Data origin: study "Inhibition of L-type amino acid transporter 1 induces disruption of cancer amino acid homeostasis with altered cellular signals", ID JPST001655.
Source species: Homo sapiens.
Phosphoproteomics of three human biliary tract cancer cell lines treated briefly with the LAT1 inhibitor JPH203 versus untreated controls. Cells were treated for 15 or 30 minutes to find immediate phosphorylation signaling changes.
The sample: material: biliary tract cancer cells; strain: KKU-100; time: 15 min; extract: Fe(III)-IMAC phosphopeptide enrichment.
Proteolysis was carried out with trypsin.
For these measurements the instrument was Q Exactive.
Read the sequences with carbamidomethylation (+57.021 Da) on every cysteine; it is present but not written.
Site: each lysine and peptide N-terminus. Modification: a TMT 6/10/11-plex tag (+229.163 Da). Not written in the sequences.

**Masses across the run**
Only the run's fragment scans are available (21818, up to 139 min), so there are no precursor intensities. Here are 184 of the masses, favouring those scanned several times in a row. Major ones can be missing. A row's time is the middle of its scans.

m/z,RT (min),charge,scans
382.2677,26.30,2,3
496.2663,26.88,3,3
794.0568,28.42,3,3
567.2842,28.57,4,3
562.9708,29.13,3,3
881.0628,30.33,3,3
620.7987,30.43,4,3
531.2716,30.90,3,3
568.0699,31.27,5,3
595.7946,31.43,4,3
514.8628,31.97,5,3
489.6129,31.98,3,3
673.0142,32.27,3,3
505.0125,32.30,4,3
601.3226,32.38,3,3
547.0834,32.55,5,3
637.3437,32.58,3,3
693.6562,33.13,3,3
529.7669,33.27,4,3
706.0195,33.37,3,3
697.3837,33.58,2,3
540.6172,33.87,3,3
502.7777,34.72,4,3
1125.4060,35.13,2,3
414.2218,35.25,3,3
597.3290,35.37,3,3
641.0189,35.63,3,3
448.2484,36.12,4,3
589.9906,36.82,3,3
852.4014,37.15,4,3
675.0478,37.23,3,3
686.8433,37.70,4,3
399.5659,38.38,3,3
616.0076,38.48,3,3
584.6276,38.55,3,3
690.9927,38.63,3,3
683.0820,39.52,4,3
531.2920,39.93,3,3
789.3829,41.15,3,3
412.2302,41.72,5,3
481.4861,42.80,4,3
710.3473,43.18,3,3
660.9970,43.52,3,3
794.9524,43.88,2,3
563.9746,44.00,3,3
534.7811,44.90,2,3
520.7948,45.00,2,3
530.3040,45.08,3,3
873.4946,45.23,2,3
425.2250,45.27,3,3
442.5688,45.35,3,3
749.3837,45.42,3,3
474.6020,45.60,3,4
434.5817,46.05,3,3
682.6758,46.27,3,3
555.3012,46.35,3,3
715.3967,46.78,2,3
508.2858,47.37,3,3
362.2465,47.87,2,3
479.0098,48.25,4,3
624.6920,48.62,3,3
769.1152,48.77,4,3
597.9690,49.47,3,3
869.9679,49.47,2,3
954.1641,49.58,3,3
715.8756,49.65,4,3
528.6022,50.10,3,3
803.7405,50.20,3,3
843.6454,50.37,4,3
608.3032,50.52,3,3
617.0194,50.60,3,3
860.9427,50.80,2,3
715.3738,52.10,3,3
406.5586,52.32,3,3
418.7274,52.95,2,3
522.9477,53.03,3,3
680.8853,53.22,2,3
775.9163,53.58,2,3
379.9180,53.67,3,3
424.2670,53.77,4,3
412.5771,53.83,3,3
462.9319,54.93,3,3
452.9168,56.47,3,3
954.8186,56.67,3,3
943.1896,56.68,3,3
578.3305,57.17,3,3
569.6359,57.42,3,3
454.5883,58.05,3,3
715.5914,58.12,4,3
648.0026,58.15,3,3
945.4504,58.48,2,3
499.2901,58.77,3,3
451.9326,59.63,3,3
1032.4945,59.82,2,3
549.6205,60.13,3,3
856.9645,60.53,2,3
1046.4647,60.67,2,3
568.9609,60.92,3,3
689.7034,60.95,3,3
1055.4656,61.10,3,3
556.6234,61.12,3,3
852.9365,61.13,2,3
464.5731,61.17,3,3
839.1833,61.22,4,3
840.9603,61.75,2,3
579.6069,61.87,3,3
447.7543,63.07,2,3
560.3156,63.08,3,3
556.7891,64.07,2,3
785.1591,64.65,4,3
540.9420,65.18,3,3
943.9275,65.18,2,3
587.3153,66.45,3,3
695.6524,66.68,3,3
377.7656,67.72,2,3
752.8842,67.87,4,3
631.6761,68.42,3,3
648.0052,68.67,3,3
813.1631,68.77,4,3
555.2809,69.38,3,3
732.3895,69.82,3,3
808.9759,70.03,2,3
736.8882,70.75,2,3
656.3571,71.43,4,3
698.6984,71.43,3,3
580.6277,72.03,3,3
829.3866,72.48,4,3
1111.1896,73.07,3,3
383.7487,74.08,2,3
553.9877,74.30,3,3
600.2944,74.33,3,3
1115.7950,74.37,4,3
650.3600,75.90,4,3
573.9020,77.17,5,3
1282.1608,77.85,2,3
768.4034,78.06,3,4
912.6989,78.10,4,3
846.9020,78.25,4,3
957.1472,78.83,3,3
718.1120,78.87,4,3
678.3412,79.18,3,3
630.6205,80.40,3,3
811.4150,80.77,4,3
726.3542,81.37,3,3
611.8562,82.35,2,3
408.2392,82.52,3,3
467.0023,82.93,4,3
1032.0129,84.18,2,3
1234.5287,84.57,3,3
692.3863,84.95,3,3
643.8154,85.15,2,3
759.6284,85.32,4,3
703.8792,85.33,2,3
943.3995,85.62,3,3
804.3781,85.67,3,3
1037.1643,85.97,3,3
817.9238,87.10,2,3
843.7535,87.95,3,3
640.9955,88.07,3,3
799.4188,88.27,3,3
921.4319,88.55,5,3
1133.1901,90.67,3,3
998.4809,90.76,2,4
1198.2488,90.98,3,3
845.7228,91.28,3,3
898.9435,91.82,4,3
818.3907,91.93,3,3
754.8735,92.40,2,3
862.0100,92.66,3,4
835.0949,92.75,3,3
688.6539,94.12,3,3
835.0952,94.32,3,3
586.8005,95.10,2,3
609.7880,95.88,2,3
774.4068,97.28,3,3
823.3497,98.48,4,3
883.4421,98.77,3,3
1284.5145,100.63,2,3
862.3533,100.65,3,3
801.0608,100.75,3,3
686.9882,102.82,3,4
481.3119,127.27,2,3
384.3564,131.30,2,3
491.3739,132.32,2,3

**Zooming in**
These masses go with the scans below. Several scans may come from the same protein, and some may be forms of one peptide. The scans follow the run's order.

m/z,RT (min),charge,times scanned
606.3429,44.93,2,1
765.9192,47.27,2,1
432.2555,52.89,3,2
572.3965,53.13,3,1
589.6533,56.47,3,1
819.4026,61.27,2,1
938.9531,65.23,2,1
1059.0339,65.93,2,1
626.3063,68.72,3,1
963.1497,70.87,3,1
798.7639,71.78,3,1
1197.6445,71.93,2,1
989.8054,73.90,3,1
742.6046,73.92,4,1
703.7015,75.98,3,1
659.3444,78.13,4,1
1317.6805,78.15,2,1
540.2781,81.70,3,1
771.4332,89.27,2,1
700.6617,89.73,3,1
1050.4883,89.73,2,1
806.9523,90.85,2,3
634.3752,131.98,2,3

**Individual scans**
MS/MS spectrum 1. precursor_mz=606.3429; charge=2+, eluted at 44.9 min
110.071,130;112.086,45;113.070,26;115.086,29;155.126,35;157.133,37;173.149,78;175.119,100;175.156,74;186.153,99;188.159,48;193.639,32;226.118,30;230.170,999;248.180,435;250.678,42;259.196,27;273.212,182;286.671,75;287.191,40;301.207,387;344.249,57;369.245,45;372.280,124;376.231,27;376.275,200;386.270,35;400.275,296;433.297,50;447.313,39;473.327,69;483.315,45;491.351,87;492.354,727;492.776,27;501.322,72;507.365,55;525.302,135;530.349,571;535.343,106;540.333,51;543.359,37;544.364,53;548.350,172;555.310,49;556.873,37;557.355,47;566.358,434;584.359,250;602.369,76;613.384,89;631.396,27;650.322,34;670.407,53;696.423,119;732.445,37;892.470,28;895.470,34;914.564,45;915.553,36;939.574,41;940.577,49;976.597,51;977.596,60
Matches:
1. AVTT[Phospho]PGK | 90%
2. AVT[Phospho]TPGK | 5%
Protein: Nucleolin (NCL, P19338)
Fragment matches under the best match:
| m/z | ion |
|---|---|
| 376.28 | y1 |
| 433.30 | y2 |
| 530.35 | y3 |
| 301.21 | b1 |
| 400.28 | b2 |
| 501.32 | b3 |
| 613.38 | y4-98 |
| 483.32 | b3-18 |
| 584.36 | b4-98 |
| 273.21 | a1 |
| 372.28 | a2 |
| 473.33 | a3 |
| 557.36 | parent-98^2 |
| 230.17 | whole tag |

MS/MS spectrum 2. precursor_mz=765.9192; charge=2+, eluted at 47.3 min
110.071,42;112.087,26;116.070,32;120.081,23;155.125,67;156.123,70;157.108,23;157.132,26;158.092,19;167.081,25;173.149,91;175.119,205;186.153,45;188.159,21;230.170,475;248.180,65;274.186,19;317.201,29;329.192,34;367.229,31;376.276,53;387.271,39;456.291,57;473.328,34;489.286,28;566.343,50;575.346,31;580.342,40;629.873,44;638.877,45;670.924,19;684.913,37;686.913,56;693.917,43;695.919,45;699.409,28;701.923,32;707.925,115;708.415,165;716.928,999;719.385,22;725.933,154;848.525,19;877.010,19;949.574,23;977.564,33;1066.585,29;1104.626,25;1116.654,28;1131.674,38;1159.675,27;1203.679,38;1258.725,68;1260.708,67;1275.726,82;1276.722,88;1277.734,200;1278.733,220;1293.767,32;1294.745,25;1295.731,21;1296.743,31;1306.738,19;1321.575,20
Matches:
1. SSSKES[Phospho]LVR | 99%
Protein: Golgin subfamily A member 4 (GOLGA4, Q13439)
Fragment matches:
| m/z | ion |
|---|---|
| 175.12 | y1 |
| 274.19 | y2 |
| 387.27 | y3 |
| 317.20 | b1 |
| 848.53 | b4 |
| 977.56 | b5 |
| 489.29 | b5^2 |
| 157.11 | y1-18 |
| 158.09 | y1-17 |
| 456.29 | y4-98 |
| 1116.65 | y8-98 |
| 1159.68 | b7-98 |
| 580.34 | b7-98^2 |
| 1258.73 | b8-98 |
| 629.87 | b8-98^2 |
| 949.57 | a5 |
| 716.93 | parent-98^2 |
| 112.09 | immonium R-17 |
| 230.17 | whole tag |

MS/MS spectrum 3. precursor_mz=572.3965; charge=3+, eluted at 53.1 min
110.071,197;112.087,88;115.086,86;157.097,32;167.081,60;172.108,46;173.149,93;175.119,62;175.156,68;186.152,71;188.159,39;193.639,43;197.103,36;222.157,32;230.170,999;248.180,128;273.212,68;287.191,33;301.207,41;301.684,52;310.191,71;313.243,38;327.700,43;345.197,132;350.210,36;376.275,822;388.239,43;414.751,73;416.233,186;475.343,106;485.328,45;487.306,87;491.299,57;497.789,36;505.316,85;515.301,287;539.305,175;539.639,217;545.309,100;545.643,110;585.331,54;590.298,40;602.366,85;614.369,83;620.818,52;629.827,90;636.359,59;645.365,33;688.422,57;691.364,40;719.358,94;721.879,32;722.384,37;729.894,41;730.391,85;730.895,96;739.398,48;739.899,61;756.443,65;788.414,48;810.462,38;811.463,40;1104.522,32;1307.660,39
Matches: unknown

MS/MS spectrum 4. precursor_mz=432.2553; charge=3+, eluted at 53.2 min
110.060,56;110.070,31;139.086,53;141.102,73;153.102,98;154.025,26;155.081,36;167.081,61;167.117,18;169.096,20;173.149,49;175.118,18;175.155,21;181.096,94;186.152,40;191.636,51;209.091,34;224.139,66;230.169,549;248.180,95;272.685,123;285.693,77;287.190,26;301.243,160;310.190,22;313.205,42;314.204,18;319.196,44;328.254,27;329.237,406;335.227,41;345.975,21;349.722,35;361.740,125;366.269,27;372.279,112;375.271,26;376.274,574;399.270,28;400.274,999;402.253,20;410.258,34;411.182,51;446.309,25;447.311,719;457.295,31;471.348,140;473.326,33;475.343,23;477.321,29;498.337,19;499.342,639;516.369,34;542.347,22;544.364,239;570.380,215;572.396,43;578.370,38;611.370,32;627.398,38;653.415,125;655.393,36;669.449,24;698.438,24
Matches:
1. VAVAT[Phospho]PAK | 99%
Protein: Nucleolin (NCL, P19338)
Fragment matches:
| m/z | ion |
|---|---|
| 376.27 | y1 |
| 447.31 | y2 |
| 544.36 | y3 |
| 272.69 | y3^2 |
| 329.24 | b1 |
| 400.27 | b2 |
| 499.34 | b3 |
| 570.38 | b4 |
| 627.40 | y4-98 |
| 314.20 | y4-98^2 |
| 698.44 | y5-98 |
| 349.72 | y5-98^2 |
| 653.42 | b5-98 |
| 301.24 | a1 |
| 372.28 | a2 |
| 471.35 | a3 |
| 141.10 | int PA-28 |
| 169.10 | int PA |
| 230.17 | whole tag |

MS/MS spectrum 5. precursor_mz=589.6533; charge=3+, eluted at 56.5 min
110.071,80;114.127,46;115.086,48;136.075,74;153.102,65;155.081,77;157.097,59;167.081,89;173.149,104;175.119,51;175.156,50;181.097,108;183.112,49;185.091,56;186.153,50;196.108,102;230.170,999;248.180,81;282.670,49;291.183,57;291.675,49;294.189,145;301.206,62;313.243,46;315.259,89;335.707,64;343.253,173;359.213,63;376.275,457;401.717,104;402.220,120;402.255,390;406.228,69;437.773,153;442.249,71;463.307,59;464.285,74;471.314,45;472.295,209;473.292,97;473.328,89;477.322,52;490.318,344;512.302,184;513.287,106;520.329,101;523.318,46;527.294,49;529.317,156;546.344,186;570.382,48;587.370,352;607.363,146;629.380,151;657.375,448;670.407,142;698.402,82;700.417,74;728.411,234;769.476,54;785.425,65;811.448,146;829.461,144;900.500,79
Matches:
1. LEGQATAVT[Phospho]PNK | 99%
Protein: Oxysterol-binding protein-related protein 11 (OSBPL11, Q9BXB4)
Fragment matches:
| m/z | ion |
|---|---|
| 376.28 | y1 |
| 490.32 | y2 |
| 587.37 | y3 |
| 294.19 | y3^2 |
| 343.25 | b1 |
| 472.30 | b2 |
| 529.32 | b3 |
| 657.38 | b4 |
| 728.41 | b5 |
| 829.46 | b6 |
| 900.50 | b7 |
| 473.29 | y2-17 |
| 670.41 | y4-98 |
| 335.71 | y4-98^2 |
| 769.48 | y5-98 |
| 811.45 | b6-18 |
| 315.26 | a1 |
| 629.38 | a4 |
| 700.42 | a5 |
| 230.17 | whole tag |

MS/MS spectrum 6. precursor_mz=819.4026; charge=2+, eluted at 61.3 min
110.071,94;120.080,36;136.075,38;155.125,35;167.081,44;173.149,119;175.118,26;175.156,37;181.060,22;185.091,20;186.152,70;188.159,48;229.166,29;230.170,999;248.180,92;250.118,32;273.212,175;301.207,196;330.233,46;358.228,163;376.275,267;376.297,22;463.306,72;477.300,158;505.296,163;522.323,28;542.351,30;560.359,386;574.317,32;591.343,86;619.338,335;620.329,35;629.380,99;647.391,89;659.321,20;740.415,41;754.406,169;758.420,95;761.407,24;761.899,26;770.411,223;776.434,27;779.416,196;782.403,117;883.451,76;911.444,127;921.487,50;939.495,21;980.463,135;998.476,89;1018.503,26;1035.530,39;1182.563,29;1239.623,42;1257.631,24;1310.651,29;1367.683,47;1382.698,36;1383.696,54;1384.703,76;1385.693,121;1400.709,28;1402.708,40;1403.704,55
Matches:
1. AGFNYES[Phospho]PSK | 99%
Protein: Zinc finger transcription factor Trps1 (TRPS1, Q9UHF7)
Fragment matches:
| m/z | ion |
|---|---|
| 376.28 | y1 |
| 463.31 | y2 |
| 560.36 | y3 |
| 301.21 | b1 |
| 358.23 | b2 |
| 505.30 | b3 |
| 619.34 | b4 |
| 782.40 | b5 |
| 911.44 | b6 |
| 542.35 | y3-18 |
| 629.38 | y4-98 |
| 758.42 | y5-98 |
| 921.49 | y6-98 |
| 1035.53 | y7-98 |
| 1239.62 | y9-98 |
| 980.46 | b7-98 |
| 273.21 | a1 |
| 330.23 | a2 |
| 477.30 | a3 |
| 591.34 | a4 |
| 754.41 | a5 |
| 883.45 | a6 |
| 770.41 | parent-98^2 |
| 167.08 | int PS-18 |
| 185.09 | int PS |
| 120.08 | immonium F |
| 136.08 | immonium Y |
| 230.17 | whole tag |

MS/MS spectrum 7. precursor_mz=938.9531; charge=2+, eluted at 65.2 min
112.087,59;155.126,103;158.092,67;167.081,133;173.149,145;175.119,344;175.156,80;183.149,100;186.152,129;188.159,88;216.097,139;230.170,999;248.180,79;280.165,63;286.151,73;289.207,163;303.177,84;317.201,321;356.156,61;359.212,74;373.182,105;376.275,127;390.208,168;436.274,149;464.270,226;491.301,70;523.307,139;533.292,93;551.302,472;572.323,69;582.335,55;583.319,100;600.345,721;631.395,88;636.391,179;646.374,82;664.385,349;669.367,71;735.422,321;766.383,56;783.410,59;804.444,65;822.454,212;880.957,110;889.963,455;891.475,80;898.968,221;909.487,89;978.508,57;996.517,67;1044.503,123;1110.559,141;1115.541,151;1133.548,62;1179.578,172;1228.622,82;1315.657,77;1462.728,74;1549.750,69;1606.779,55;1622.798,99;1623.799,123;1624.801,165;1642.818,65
Matches:
1. SFSLASSSNS[Phospho]PISQR | 99%
Protein: Oxysterol-binding protein-related protein 11 (OSBPL11, Q9BXB4)
Fragment matches:
| m/z | ion |
|---|---|
| 175.12 | y1 |
| 303.18 | y2 |
| 390.21 | y3 |
| 600.35 | y5 |
| 317.20 | b1 |
| 464.27 | b2 |
| 551.30 | b3 |
| 664.39 | b4 |
| 735.42 | b5 |
| 822.45 | b6 |
| 909.49 | b7 |
| 996.52 | b8 |
| 1110.56 | b9 |
| 158.09 | y1-17 |
| 286.15 | y2-17 |
| 373.18 | y3-17 |
| 582.34 | y5-18 |
| 583.32 | y5-17 |
| 669.37 | y6-98 |
| 783.41 | y7-98 |
| 1044.50 | y10-98 |
| 1115.54 | y11-98 |
| 1228.62 | y12-98 |
| 1315.66 | y13-98 |
| 1462.73 | y14-98 |
| 533.29 | b3-18 |
| 646.37 | b4-18 |
| 804.44 | b6-18 |
| 891.48 | b7-18 |
| 978.51 | b8-18 |
| 1179.58 | b10-98 |
| 289.21 | a1 |
| 436.27 | a2 |
| 523.31 | a3 |
| 636.39 | a4 |
| 889.96 | parent-98^2 |
| 216.10 | int SQ |
| 112.09 | immonium R-17 |
| 230.17 | whole tag |

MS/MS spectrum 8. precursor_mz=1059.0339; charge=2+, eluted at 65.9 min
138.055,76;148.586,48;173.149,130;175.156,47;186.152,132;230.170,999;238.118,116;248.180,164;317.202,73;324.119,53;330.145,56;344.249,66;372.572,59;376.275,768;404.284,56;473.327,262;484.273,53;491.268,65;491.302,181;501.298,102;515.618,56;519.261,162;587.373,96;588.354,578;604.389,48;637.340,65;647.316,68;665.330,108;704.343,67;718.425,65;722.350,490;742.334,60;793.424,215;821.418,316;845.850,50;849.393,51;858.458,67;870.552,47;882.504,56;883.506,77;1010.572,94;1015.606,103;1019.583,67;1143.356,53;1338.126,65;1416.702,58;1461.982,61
Matches:
1. RNQS[Phospho]FCPTVNLDK | 80%
2. other | 20%
Protein: Large ribosomal subunit protein uL15 (RPL27A, P46776), if the peptide is right
Fragment matches:
| m/z | ion |
|---|---|
| 376.28 | y1 |
| 491.30 | y2 |
| 604.39 | y3 |
| 718.43 | y4 |
| 1015.61 | y7 |
| 230.17 | whole tag |

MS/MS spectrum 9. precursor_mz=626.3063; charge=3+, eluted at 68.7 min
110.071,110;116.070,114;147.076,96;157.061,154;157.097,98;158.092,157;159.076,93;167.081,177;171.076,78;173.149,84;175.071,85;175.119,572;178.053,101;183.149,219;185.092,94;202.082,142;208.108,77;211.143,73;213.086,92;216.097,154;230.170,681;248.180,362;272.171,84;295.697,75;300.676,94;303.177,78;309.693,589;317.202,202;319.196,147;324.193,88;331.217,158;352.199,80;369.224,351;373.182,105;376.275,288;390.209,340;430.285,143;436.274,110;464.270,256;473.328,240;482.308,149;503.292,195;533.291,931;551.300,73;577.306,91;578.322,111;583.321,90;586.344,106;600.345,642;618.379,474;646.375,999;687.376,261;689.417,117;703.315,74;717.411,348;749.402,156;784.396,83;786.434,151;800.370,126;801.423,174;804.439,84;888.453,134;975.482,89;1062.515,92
The same neutral mass as scan 7, in a different charge state, but 3 min later. A modification may sit on another residue here, which would move the fragments between the two sites. Recurring here: that scan's b1, b2, y1, y2, y3 and y5.
Matches:
1. SFS[Phospho]LASSSNSPISQR | 98%
Protein: Oxysterol-binding protein-related protein 11 (OSBPL11, Q9BXB4)
Fragment matches:
| m/z | ion |
|---|---|
| 175.12 | y1 |
| 303.18 | y2 |
| 390.21 | y3 |
| 503.29 | y4 |
| 600.35 | y5 |
| 300.68 | y5^2 |
| 687.38 | y6 |
| 801.42 | y7 |
| 888.45 | y8 |
| 975.48 | y9 |
| 1062.52 | y10 |
| 317.20 | b1 |
| 464.27 | b2 |
| 158.09 | y1-17 |
| 373.18 | y3-17 |
| 583.32 | y5-17 |
| 784.40 | y7-17 |
| 533.29 | b3-98 |
| 646.38 | b4-98 |
| 717.41 | b5-98 |
| 804.44 | b6-98 |
| 436.27 | a2 |
| 147.08 | int SS-28 |
| 157.06 | int SS-18 |
| 157.10 | int SP-28 |
| 159.08 | int AS |
| 167.08 | int SP-18 |
| 175.07 | int SS |
| 183.15 | int PI-28 |
| 185.09 | int SP |
| 202.08 | int SN |
| 211.14 | int PI |
| 216.10 | int SQ |
| 230.17 | whole tag |

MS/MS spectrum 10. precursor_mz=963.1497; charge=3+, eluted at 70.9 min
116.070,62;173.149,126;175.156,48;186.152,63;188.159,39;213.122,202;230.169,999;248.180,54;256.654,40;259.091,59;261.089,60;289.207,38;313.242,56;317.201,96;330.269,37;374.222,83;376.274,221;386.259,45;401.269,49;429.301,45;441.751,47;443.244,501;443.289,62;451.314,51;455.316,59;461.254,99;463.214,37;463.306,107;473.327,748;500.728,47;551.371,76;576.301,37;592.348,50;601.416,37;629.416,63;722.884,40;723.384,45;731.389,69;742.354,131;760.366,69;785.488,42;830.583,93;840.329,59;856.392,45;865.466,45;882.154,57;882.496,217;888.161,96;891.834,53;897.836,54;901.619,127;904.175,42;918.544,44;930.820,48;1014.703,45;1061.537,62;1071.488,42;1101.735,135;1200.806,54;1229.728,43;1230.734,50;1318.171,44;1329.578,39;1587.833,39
Matches:
1. SGSPS[Phospho]DNSGAEEMEVSLAKPK | 45%
2. SGS[Phospho]PSDNSGAEEMEVSLAKPK | 45%
3. SGSPSDNS[Phospho]GAEEMEVSLAKPK | 10%
Protein: RAC-alpha serine/threonine-protein kinase (AKT1, P31749)
Fragment matches under the best match:
| m/z | ion |
|---|---|
| 376.27 | y1 |
| 473.33 | y2 |
| 830.58 | y3 |
| 901.62 | y4 |
| 451.31 | y4^2 |
| 1014.70 | y5 |
| 1101.74 | y6 |
| 551.37 | y6^2 |
| 1200.81 | y7 |
| 317.20 | b1 |
| 374.22 | b2 |
| 461.25 | b3 |
| 840.33 | b6 |
| 455.32 | y2-18 |
| 443.24 | b3-18 |
| 742.35 | b6-98 |
| 856.39 | b7-98 |
| 1071.49 | b10-98 |
| 1329.58 | b12-98 |
| 289.21 | a1 |
| 259.09 | int EE |
| 261.09 | int EM |
| 429.30 | int AK |
| 629.42 | int SLAK |
| 230.17 | whole tag |

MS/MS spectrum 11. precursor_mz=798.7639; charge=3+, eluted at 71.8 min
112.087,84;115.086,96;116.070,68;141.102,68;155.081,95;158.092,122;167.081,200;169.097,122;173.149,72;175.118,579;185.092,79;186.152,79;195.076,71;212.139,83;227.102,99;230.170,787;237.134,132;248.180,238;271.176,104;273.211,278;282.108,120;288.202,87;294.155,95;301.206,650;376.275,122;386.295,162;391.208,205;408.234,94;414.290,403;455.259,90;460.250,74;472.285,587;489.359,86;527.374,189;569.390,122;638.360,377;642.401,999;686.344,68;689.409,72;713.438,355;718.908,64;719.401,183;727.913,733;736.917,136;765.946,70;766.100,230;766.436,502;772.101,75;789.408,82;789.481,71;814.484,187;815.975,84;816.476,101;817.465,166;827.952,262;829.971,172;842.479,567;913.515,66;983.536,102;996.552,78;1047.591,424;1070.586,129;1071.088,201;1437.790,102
Matches:
1. AILDAEPGPRPALQPS[Phospho]PSIR | 99%
Protein: TBC1 domain family member 10A (TBC1D10A, Q9BXI6)
Fragment matches:
| m/z | ion |
|---|---|
| 175.12 | y1 |
| 288.20 | y2 |
| 472.29 | y4 |
| 301.21 | b1 |
| 414.29 | b2 |
| 527.37 | b3 |
| 642.40 | b4 |
| 713.44 | b5 |
| 842.48 | b6 |
| 996.55 | b8 |
| 765.95 | b13^2 |
| 829.97 | b14^2 |
| 158.09 | y1-17 |
| 271.18 | y2-17 |
| 455.26 | y4-17 |
| 638.36 | y6-98 |
| 1047.59 | y10-98 |
| 727.91 | y14-98^2 |
| 827.95 | y16-98^2 |
| 273.21 | a1 |
| 386.30 | a2 |
| 814.48 | a6 |
| 766.10 | parent-98^3 |
| 141.10 | int PA-28 |
| 155.08 | int PG |
| 167.08 | int PS-18 |
| 169.10 | int PA |
| 185.09 | int PS |
| 227.10 | int EP |
| 408.23 | int PGPR |
| 112.09 | immonium R-17 |
| 230.17 | whole tag |
| 766.44 | parent-98^3 M+1 |

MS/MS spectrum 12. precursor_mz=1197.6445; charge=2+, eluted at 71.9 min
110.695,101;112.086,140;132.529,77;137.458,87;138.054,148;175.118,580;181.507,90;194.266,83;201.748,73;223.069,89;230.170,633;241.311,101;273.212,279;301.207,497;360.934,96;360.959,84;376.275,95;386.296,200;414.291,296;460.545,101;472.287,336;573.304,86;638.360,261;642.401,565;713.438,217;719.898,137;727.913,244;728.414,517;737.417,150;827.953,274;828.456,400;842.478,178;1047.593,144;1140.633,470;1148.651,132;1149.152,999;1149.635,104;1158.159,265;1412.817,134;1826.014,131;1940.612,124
Same neutral mass as scan 11, in a different charge state and at about the same time. Shared peaks include that scan's b1, b2, b4, b5, b6, y1 and y4.
Matches:
1. AILDAEPGPRPALQPS[Phospho]PSIR | 90%
Protein: TBC1 domain family member 10A (TBC1D10A, Q9BXI6)
Fragment matches:
| m/z | ion |
|---|---|
| 175.12 | y1 |
| 472.29 | y4 |
| 301.21 | b1 |
| 414.29 | b2 |
| 642.40 | b4 |
| 713.44 | b5 |
| 842.48 | b6 |
| 638.36 | y6-98 |
| 1047.59 | y10-98 |
| 727.91 | y14-98^2 |
| 827.95 | y16-98^2 |
| 273.21 | a1 |
| 386.30 | a2 |
| 1148.65 | parent-98^2 |
| 112.09 | immonium R-17 |
| 230.17 | whole tag |
| 828.46 | y16-98^2 M+1 |

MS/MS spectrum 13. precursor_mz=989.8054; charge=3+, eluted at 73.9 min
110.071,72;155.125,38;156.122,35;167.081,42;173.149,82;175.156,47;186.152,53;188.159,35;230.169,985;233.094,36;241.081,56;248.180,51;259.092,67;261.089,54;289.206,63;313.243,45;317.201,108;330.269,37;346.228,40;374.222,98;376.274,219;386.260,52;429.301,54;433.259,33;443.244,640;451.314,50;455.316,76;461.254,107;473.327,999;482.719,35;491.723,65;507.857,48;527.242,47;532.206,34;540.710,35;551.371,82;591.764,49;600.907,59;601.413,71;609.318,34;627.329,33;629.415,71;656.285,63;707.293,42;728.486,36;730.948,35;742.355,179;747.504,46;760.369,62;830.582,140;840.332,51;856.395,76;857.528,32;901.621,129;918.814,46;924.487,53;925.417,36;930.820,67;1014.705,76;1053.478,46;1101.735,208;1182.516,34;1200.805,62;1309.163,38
Matches:
1. SGS[Phospho]PSDNS[Phospho]GAEEMEVSLAKPK | 75%
2. SGSPS[Phospho]DNS[Phospho]GAEEMEVSLAKPK | 25%
Protein: RAC-alpha serine/threonine-protein kinase (AKT1, P31749)
Fragment matches under the best match:
| m/z | ion |
|---|---|
| 376.27 | y1 |
| 473.33 | y2 |
| 830.58 | y3 |
| 901.62 | y4 |
| 451.31 | y4^2 |
| 1014.71 | y5 |
| 507.86 | y5^2 |
| 1101.74 | y6 |
| 551.37 | y6^2 |
| 1200.81 | y7 |
| 600.91 | y7^2 |
| 730.95 | y9^2 |
| 317.20 | b1 |
| 374.22 | b2 |
| 840.33 | b6 |
| 455.32 | y2-18 |
| 443.24 | b3-98 |
| 627.33 | b5-98 |
| 707.29 | b5-18 |
| 742.36 | b6-98 |
| 856.40 | b7-98 |
| 289.21 | a1 |
| 346.23 | a2 |
| 233.09 | int EM-28 |
| 241.08 | int EE-18 |
| 259.09 | int EE |
| 261.09 | int EM |
| 429.30 | int AK |
| 629.42 | int SLAK |
| 230.17 | whole tag |
| 601.41 | y7^2 M+1 |

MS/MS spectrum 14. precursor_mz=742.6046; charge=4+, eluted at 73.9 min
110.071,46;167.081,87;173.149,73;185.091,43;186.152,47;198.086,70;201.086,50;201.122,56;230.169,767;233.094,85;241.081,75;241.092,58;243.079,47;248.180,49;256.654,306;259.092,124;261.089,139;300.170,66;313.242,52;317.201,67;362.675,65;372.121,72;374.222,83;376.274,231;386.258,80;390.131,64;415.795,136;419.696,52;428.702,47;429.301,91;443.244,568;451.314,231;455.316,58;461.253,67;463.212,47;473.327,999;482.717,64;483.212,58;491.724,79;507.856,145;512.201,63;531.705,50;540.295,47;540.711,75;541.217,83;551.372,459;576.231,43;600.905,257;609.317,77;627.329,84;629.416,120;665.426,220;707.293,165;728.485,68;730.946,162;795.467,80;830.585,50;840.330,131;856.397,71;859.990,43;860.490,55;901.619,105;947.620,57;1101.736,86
Matches:
1. SGS[Phospho]PSDNS[Phospho]GAEEMEVSLAKPK | 98%
Protein: RAC-alpha serine/threonine-protein kinase (AKT1, P31749)
Fragment matches:
| m/z | ion |
|---|---|
| 376.27 | y1 |
| 473.33 | y2 |
| 830.59 | y3 |
| 415.80 | y3^2 |
| 901.62 | y4 |
| 451.31 | y4^2 |
| 507.86 | y5^2 |
| 1101.74 | y6 |
| 551.37 | y6^2 |
| 600.91 | y7^2 |
| 665.43 | y8^2 |
| 730.95 | y9^2 |
| 795.47 | y10^2 |
| 859.99 | y11^2 |
| 317.20 | b1 |
| 374.22 | b2 |
| 541.22 | b3 |
| 840.33 | b6 |
| 455.32 | y2-18 |
| 443.24 | b3-98 |
| 540.30 | b4-98 |
| 627.33 | b5-98 |
| 707.29 | b5-18 |
| 856.40 | b7-98 |
| 167.08 | int PS-18 |
| 185.09 | int PS |
| 201.09 | int AE |
| 201.12 | int SL |
| 233.09 | int EM-28 |
| 241.08 | int EE-18 |
| 243.08 | int EM-18 |
| 259.09 | int EE |
| 261.09 | int EM |
| 372.12 | int EEM-18 |
| 390.13 | int EEM |
| 429.30 | int AK |
| 629.42 | int SLAK |
| 230.17 | whole tag |
| 860.49 | y11^2 M+1 |

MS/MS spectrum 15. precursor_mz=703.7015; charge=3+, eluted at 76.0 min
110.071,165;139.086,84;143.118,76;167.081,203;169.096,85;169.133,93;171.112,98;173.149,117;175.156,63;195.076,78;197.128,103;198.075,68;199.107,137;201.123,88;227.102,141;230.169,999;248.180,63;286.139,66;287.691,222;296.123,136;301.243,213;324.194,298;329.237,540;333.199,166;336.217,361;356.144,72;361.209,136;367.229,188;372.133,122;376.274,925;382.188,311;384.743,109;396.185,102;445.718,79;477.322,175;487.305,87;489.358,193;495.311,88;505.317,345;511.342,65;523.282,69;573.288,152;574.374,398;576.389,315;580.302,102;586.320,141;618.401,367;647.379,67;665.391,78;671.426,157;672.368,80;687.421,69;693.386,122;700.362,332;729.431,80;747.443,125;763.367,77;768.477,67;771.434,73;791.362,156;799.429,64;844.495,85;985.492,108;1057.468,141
Matches:
1. HSS[Phospho]GIVADLSEQSLK | 60%
2. HS[Phospho]SGIVADLSEQSLK | 35%
Protein: Protein phosphatase 1 regulatory subunit 7 (PPP1R7, Q15435)
Fragment matches under the best match:
| m/z | ion |
|---|---|
| 376.27 | y1 |
| 489.36 | y2 |
| 576.39 | y3 |
| 367.23 | b1 |
| 791.36 | b5 |
| 396.19 | b5^2 |
| 445.72 | b6^2 |
| 687.42 | y4-17 |
| 523.28 | b3-98 |
| 580.30 | b4-98 |
| 693.39 | b5-98 |
| 763.37 | a5 |
| 286.14 | int VAD |
| 110.07 | immonium H |
| 230.17 | whole tag |

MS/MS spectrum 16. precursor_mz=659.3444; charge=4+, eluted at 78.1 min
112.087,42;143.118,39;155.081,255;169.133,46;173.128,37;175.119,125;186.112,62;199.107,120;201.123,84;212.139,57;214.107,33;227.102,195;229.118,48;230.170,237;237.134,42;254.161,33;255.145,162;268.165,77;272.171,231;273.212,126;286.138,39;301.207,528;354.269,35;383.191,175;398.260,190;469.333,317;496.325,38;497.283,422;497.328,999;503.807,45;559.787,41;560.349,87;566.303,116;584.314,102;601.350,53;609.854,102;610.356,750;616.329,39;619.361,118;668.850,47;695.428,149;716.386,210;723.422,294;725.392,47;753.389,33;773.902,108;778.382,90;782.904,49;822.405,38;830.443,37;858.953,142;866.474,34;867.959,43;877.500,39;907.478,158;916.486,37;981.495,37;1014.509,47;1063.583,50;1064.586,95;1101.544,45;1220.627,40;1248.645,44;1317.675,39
Matches:
1. APVPEPGLDLSLSPRPDS[Phospho]PQPR | 75%
2. APVPEPGLDLSLS[Phospho]PRPDSPQPR | 25%
Protein: Protein phosphatase 1 regulatory subunit 35 (PPP1R35, Q8TAP8)
Fragment matches under the best match:
| m/z | ion |
|---|---|
| 175.12 | y1 |
| 272.17 | y2 |
| 497.28 | y4 |
| 301.21 | b1 |
| 398.26 | b2 |
| 497.33 | b3 |
| 723.42 | b5 |
| 877.50 | b7 |
| 254.16 | y2-18 |
| 255.15 | y2-17 |
| 566.30 | y5-98 |
| 778.38 | y7-98 |
| 559.79 | y10-98^2 |
| 616.33 | y11-98^2 |
| 716.39 | y13-98^2 |
| 773.90 | y14-98^2 |
| 830.44 | y15-98^2 |
| 858.95 | y16-98^2 |
| 907.48 | y17-98^2 |
| 273.21 | a1 |
| 469.33 | a3 |
| 695.43 | a5 |
| 1317.68 | parent^2 |
| 155.08 | int PG |
| 173.13 | int LS-28 |
| 199.11 | int PE-28 |
| 201.12 | int LS |
| 227.10 | int PE |
| 229.12 | int LD |
| 268.17 | int PGL |
| 286.14 | int GLD |
| 383.19 | int PGLD |
| 112.09 | immonium R-17 |
| 230.17 | whole tag |

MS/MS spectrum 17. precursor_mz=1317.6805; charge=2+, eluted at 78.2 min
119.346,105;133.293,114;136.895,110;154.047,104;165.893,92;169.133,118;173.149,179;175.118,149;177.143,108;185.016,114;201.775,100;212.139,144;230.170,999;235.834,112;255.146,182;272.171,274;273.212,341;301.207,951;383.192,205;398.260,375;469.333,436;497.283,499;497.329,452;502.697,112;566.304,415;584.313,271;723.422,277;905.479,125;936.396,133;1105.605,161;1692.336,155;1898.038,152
Matches:
1. APVPEPGLDLSLSPRPDS[Phospho]PQPR | 60%
2. APVPEPGLDLSLS[Phospho]PRPDSPQPR | 25%
3. other | 15%
Protein: Protein phosphatase 1 regulatory subunit 35 (PPP1R35, Q8TAP8)
Fragment matches under the best match:
| m/z | ion |
|---|---|
| 175.12 | y1 |
| 272.17 | y2 |
| 497.28 | y4 |
| 301.21 | b1 |
| 398.26 | b2 |
| 497.33 | b3 |
| 723.42 | b5 |
| 1105.61 | b9 |
| 255.15 | y2-17 |
| 566.30 | y5-98 |
| 273.21 | a1 |
| 469.33 | a3 |
| 383.19 | int PGLD |
| 230.17 | whole tag |

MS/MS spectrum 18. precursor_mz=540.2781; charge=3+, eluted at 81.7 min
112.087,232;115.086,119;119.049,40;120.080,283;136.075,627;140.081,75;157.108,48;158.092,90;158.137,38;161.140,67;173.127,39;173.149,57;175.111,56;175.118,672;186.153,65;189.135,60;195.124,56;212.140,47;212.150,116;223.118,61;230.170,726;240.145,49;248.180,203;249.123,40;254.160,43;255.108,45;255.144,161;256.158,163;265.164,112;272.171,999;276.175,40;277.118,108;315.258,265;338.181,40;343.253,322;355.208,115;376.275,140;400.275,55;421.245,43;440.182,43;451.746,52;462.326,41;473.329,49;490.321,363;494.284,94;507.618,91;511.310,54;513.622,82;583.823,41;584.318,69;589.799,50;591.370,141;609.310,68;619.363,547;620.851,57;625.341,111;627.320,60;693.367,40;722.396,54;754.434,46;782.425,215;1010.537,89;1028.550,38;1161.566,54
Matches:
1. IFEYLDRT[Phospho]PR | 99%
Protein: Isoform 2 of Antigen peptide transporter 1 (TAP1, Q03518-2) (or a close relative)
Fragment matches:
| m/z | ion |
|---|---|
| 175.12 | y1 |
| 272.17 | y2 |
| 343.25 | b1 |
| 490.32 | b2 |
| 619.36 | b3 |
| 782.43 | b4 |
| 1010.54 | b6 |
| 583.82 | b7^2 |
| 157.11 | y1-18 |
| 158.09 | y1-17 |
| 254.16 | y2-18 |
| 255.14 | y2-17 |
| 355.21 | y3-98 |
| 511.31 | y4-98 |
| 256.16 | y4-98^2 |
| 451.75 | y7-98^2 |
| 589.80 | y9-98^2 |
| 625.34 | b8-98^2 |
| 315.26 | a1 |
| 462.33 | a2 |
| 591.37 | a3 |
| 754.43 | a4 |
| 507.62 | parent-98^3 |
| 249.12 | int FE-28 |
| 277.12 | int FE |
| 440.18 | int FEY |
| 112.09 | immonium R-17 |
| 120.08 | immonium F |
| 136.08 | immonium Y |
| 230.17 | whole tag |

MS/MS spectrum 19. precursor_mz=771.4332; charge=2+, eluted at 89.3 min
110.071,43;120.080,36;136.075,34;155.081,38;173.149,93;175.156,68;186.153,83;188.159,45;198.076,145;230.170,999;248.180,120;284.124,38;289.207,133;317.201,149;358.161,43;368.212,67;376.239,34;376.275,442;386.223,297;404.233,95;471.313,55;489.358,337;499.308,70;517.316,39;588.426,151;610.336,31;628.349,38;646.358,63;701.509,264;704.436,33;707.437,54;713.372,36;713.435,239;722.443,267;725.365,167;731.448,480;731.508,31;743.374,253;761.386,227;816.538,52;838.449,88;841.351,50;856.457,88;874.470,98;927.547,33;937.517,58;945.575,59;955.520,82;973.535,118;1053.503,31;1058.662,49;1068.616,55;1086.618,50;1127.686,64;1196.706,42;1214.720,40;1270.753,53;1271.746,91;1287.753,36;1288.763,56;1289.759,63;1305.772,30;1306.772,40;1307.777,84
Matches:
1. SS[Phospho]LEDLVLK | 99%
Protein: Superkiller complex protein 2 (SKIC2, Q15477)
Fragment matches:
| m/z | ion |
|---|---|
| 376.28 | y1 |
| 489.36 | y2 |
| 588.43 | y3 |
| 701.51 | y4 |
| 816.54 | y5 |
| 945.58 | y6 |
| 1058.66 | y7 |
| 317.20 | b1 |
| 841.35 | b5 |
| 1053.50 | b7 |
| 1127.69 | y8-98 |
| 386.22 | b2-98 |
| 499.31 | b3-98 |
| 628.35 | b4-98 |
| 743.37 | b5-98 |
| 856.46 | b6-98 |
| 955.52 | b7-98 |
| 1068.62 | b8-98 |
| 289.21 | a1 |
| 722.44 | parent-98^2 |
| 358.16 | int LED |
| 230.17 | whole tag |

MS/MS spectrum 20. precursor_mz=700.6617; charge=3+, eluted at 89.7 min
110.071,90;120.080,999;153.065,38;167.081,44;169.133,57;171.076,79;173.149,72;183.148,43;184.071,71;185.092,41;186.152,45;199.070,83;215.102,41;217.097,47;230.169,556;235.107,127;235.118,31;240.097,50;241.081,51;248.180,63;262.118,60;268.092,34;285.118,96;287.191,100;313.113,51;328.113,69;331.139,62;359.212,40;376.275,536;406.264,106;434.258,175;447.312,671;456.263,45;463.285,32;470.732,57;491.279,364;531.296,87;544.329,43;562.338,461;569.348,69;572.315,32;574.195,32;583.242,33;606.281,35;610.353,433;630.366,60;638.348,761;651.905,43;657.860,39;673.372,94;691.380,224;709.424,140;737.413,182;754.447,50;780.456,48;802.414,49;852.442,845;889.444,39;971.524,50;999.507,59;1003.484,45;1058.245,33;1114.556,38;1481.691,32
Matches:
1. GFGFVDFNS[Phospho]EEDAK | 99%
Protein: Nucleolin (NCL, P19338)
Fragment matches:
| m/z | ion |
|---|---|
| 376.28 | y1 |
| 447.31 | y2 |
| 562.34 | y3 |
| 691.38 | y4 |
| 287.19 | b1 |
| 434.26 | b2 |
| 491.28 | b3 |
| 638.35 | b4 |
| 737.41 | b5 |
| 852.44 | b6 |
| 999.51 | b7 |
| 544.33 | y3-18 |
| 673.37 | y4-18 |
| 802.41 | y5-18 |
| 889.44 | y6-98 |
| 1003.48 | y7-98 |
| 406.26 | a2 |
| 463.29 | a3 |
| 610.35 | a4 |
| 709.42 | a5 |
| 215.10 | int VD |
| 262.12 | int FN |
| 120.08 | immonium F |
| 230.17 | whole tag |

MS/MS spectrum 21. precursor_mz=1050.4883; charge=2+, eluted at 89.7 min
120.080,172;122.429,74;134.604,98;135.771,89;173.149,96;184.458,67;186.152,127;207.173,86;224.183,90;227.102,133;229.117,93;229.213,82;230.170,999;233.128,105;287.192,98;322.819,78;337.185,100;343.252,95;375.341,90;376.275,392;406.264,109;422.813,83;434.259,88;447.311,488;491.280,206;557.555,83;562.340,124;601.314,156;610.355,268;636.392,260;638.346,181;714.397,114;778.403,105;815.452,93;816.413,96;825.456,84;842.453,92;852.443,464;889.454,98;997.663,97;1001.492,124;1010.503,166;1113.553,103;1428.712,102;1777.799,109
Same neutral mass as scan 20, in a different charge state and at about the same time. The peaks in common include scan 20's b1, b2, b3, b4, b6, y1, y2 and y3.
Matches:
1. GFGFVDFNS[Phospho]EEDAK | 99%
Protein: Nucleolin (NCL, P19338)
Fragment matches:
| m/z | ion |
|---|---|
| 376.28 | y1 |
| 447.31 | y2 |
| 562.34 | y3 |
| 287.19 | b1 |
| 434.26 | b2 |
| 491.28 | b3 |
| 638.35 | b4 |
| 852.44 | b6 |
| 1113.55 | b8 |
| 406.26 | a2 |
| 610.36 | a4 |
| 1001.49 | parent-98^2 |
| 120.08 | immonium F |
| 230.17 | whole tag |

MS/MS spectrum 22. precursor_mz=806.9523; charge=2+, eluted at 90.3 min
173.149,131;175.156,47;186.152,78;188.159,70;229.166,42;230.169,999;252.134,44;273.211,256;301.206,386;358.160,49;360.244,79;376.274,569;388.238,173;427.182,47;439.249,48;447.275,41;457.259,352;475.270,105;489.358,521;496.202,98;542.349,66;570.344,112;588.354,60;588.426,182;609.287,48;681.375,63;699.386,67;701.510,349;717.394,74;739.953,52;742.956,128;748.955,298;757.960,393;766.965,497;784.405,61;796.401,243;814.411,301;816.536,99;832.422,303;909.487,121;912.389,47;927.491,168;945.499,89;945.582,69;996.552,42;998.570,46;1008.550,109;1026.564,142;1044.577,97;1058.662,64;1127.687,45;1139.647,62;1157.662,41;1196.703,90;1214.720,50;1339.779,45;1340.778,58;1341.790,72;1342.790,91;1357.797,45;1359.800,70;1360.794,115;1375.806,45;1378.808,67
Compared with scan 19, the neutral mass is about 71.04 Da heavier. Shared peaks include scan 19's y1, y2, y3, y4, y5, y6 and y7. Moved by the same mass: scan 19's b1 to 388.24 (b2 here), b5 to 912.39 (b6 here).
Matches:
1. ASS[Phospho]LEDLVLK | 99%
Protein: Superkiller complex protein 2 (SKIC2, Q15477)
Fragment matches:
| m/z | ion |
|---|---|
| 376.27 | y1 |
| 489.36 | y2 |
| 588.43 | y3 |
| 701.51 | y4 |
| 816.54 | y5 |
| 945.58 | y6 |
| 1058.66 | y7 |
| 301.21 | b1 |
| 388.24 | b2 |
| 912.39 | b6 |
| 1127.69 | y8-98 |
| 1214.72 | y9-98 |
| 457.26 | b3-98 |
| 570.34 | b4-98 |
| 699.39 | b5-98 |
| 814.41 | b6-98 |
| 927.49 | b7-98 |
| 1026.56 | b8-98 |
| 1139.65 | b9-98 |
| 273.21 | a1 |
| 360.24 | a2 |
| 757.96 | parent-98^2 |
| 358.16 | int LED |
| 230.17 | whole tag |

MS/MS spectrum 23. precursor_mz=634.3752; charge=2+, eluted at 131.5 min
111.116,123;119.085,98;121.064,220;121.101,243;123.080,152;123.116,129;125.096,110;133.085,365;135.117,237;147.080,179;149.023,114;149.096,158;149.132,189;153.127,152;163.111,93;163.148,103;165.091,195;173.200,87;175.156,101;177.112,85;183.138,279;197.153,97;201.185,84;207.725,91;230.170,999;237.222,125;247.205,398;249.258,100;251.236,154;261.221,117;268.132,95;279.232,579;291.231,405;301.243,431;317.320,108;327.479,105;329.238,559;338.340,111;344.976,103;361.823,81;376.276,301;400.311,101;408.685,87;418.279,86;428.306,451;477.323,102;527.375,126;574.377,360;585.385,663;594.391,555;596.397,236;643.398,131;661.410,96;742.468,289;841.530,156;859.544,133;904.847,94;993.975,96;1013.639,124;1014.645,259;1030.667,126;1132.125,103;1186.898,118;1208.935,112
Matches:
1. VVVS[Phospho]PTK | 99%
Protein: Nucleolin (NCL, P19338)
Fragment matches:
| m/z | ion |
|---|---|
| 376.28 | y1 |
| 477.32 | y2 |
| 574.38 | y3 |
| 329.24 | b1 |
| 428.31 | b2 |
| 527.38 | b3 |
| 643.40 | y4-98 |
| 742.47 | y5-98 |
| 841.53 | y6-98 |
| 596.40 | b4-98 |
| 301.24 | a1 |
| 400.31 | a2 |
| 585.39 | parent-98^2 |
| 230.17 | whole tag |

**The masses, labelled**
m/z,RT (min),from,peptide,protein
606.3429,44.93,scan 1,AVTT[Phospho]PGK (site uncertain),NCL
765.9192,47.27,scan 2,SSSKES[Phospho]LVR,GOLGA4
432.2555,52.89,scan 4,VAVAT[Phospho]PAK,NCL
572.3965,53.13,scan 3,not assigned,-
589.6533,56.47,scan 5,LEGQATAVT[Phospho]PNK,OSBPL11
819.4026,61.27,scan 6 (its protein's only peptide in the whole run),AGFNYES[Phospho]PSK,TRPS1 (rests on one peptide)
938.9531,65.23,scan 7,SFSLASSSNS[Phospho]PISQR,OSBPL11
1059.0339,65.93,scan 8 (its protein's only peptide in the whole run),RNQS[Phospho]FCPTVNLDK (uncertain),"RPL27A, if the peptide is right (rests on one peptide)"
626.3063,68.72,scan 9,SFS[Phospho]LASSSNSPISQR,OSBPL11
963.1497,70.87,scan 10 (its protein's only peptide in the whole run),SGSPS[Phospho]DNSGAEEMEVSLAKPK (site uncertain),AKT1 (rests on one peptide)
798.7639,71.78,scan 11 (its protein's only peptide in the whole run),AILDAEPGPRPALQPS[Phospho]PSIR,TBC1D10A (rests on one peptide)
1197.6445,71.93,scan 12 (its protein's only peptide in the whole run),AILDAEPGPRPALQPS[Phospho]PSIR,TBC1D10A (rests on one peptide)
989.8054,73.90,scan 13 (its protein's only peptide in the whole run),SGS[Phospho]PSDNS[Phospho]GAEEMEVSLAKPK (site uncertain),AKT1 (rests on one peptide)
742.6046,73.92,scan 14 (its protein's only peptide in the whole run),SGS[Phospho]PSDNS[Phospho]GAEEMEVSLAKPK,AKT1 (rests on one peptide)
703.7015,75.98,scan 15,HSS[Phospho]GIVADLSEQSLK (site uncertain),PPP1R7
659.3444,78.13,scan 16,APVPEPGLDLSLSPRPDS[Phospho]PQPR (site uncertain),PPP1R35
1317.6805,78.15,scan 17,APVPEPGLDLSLSPRPDS[Phospho]PQPR (site uncertain),PPP1R35
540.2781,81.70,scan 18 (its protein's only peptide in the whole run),IFEYLDRT[Phospho]PR,TAP1 (or a close relative) (rests on one peptide)
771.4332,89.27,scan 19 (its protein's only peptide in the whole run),SS[Phospho]LEDLVLK,SKIC2 (rests on one peptide)
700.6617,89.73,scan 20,GFGFVDFNS[Phospho]EEDAK,NCL
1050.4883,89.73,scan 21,GFGFVDFNS[Phospho]EEDAK,NCL
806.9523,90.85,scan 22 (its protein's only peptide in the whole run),ASS[Phospho]LEDLVLK,SKIC2 (rests on one peptide)
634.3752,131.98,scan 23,VVVS[Phospho]PTK,NCL

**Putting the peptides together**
- Scans 1, 4, 20, 21 and 23: 4 peptides of Nucleolin (NCL, P19338). These scans cover residues 64-70, 72-79, 103-109 and 611-624 of its 710 residues.
- Scans 5, 7 and 9: 2 peptides of Oxysterol-binding protein-related protein 11 (OSBPL11, Q9BXB4). These scans cover residues 19-30 and 172-186 of its 747 residues.
- Scans 19 and 22: 2 peptides of Superkiller complex protein 2 (SKIC2, Q15477). These scans cover residues 254-263 of its 1246 residues.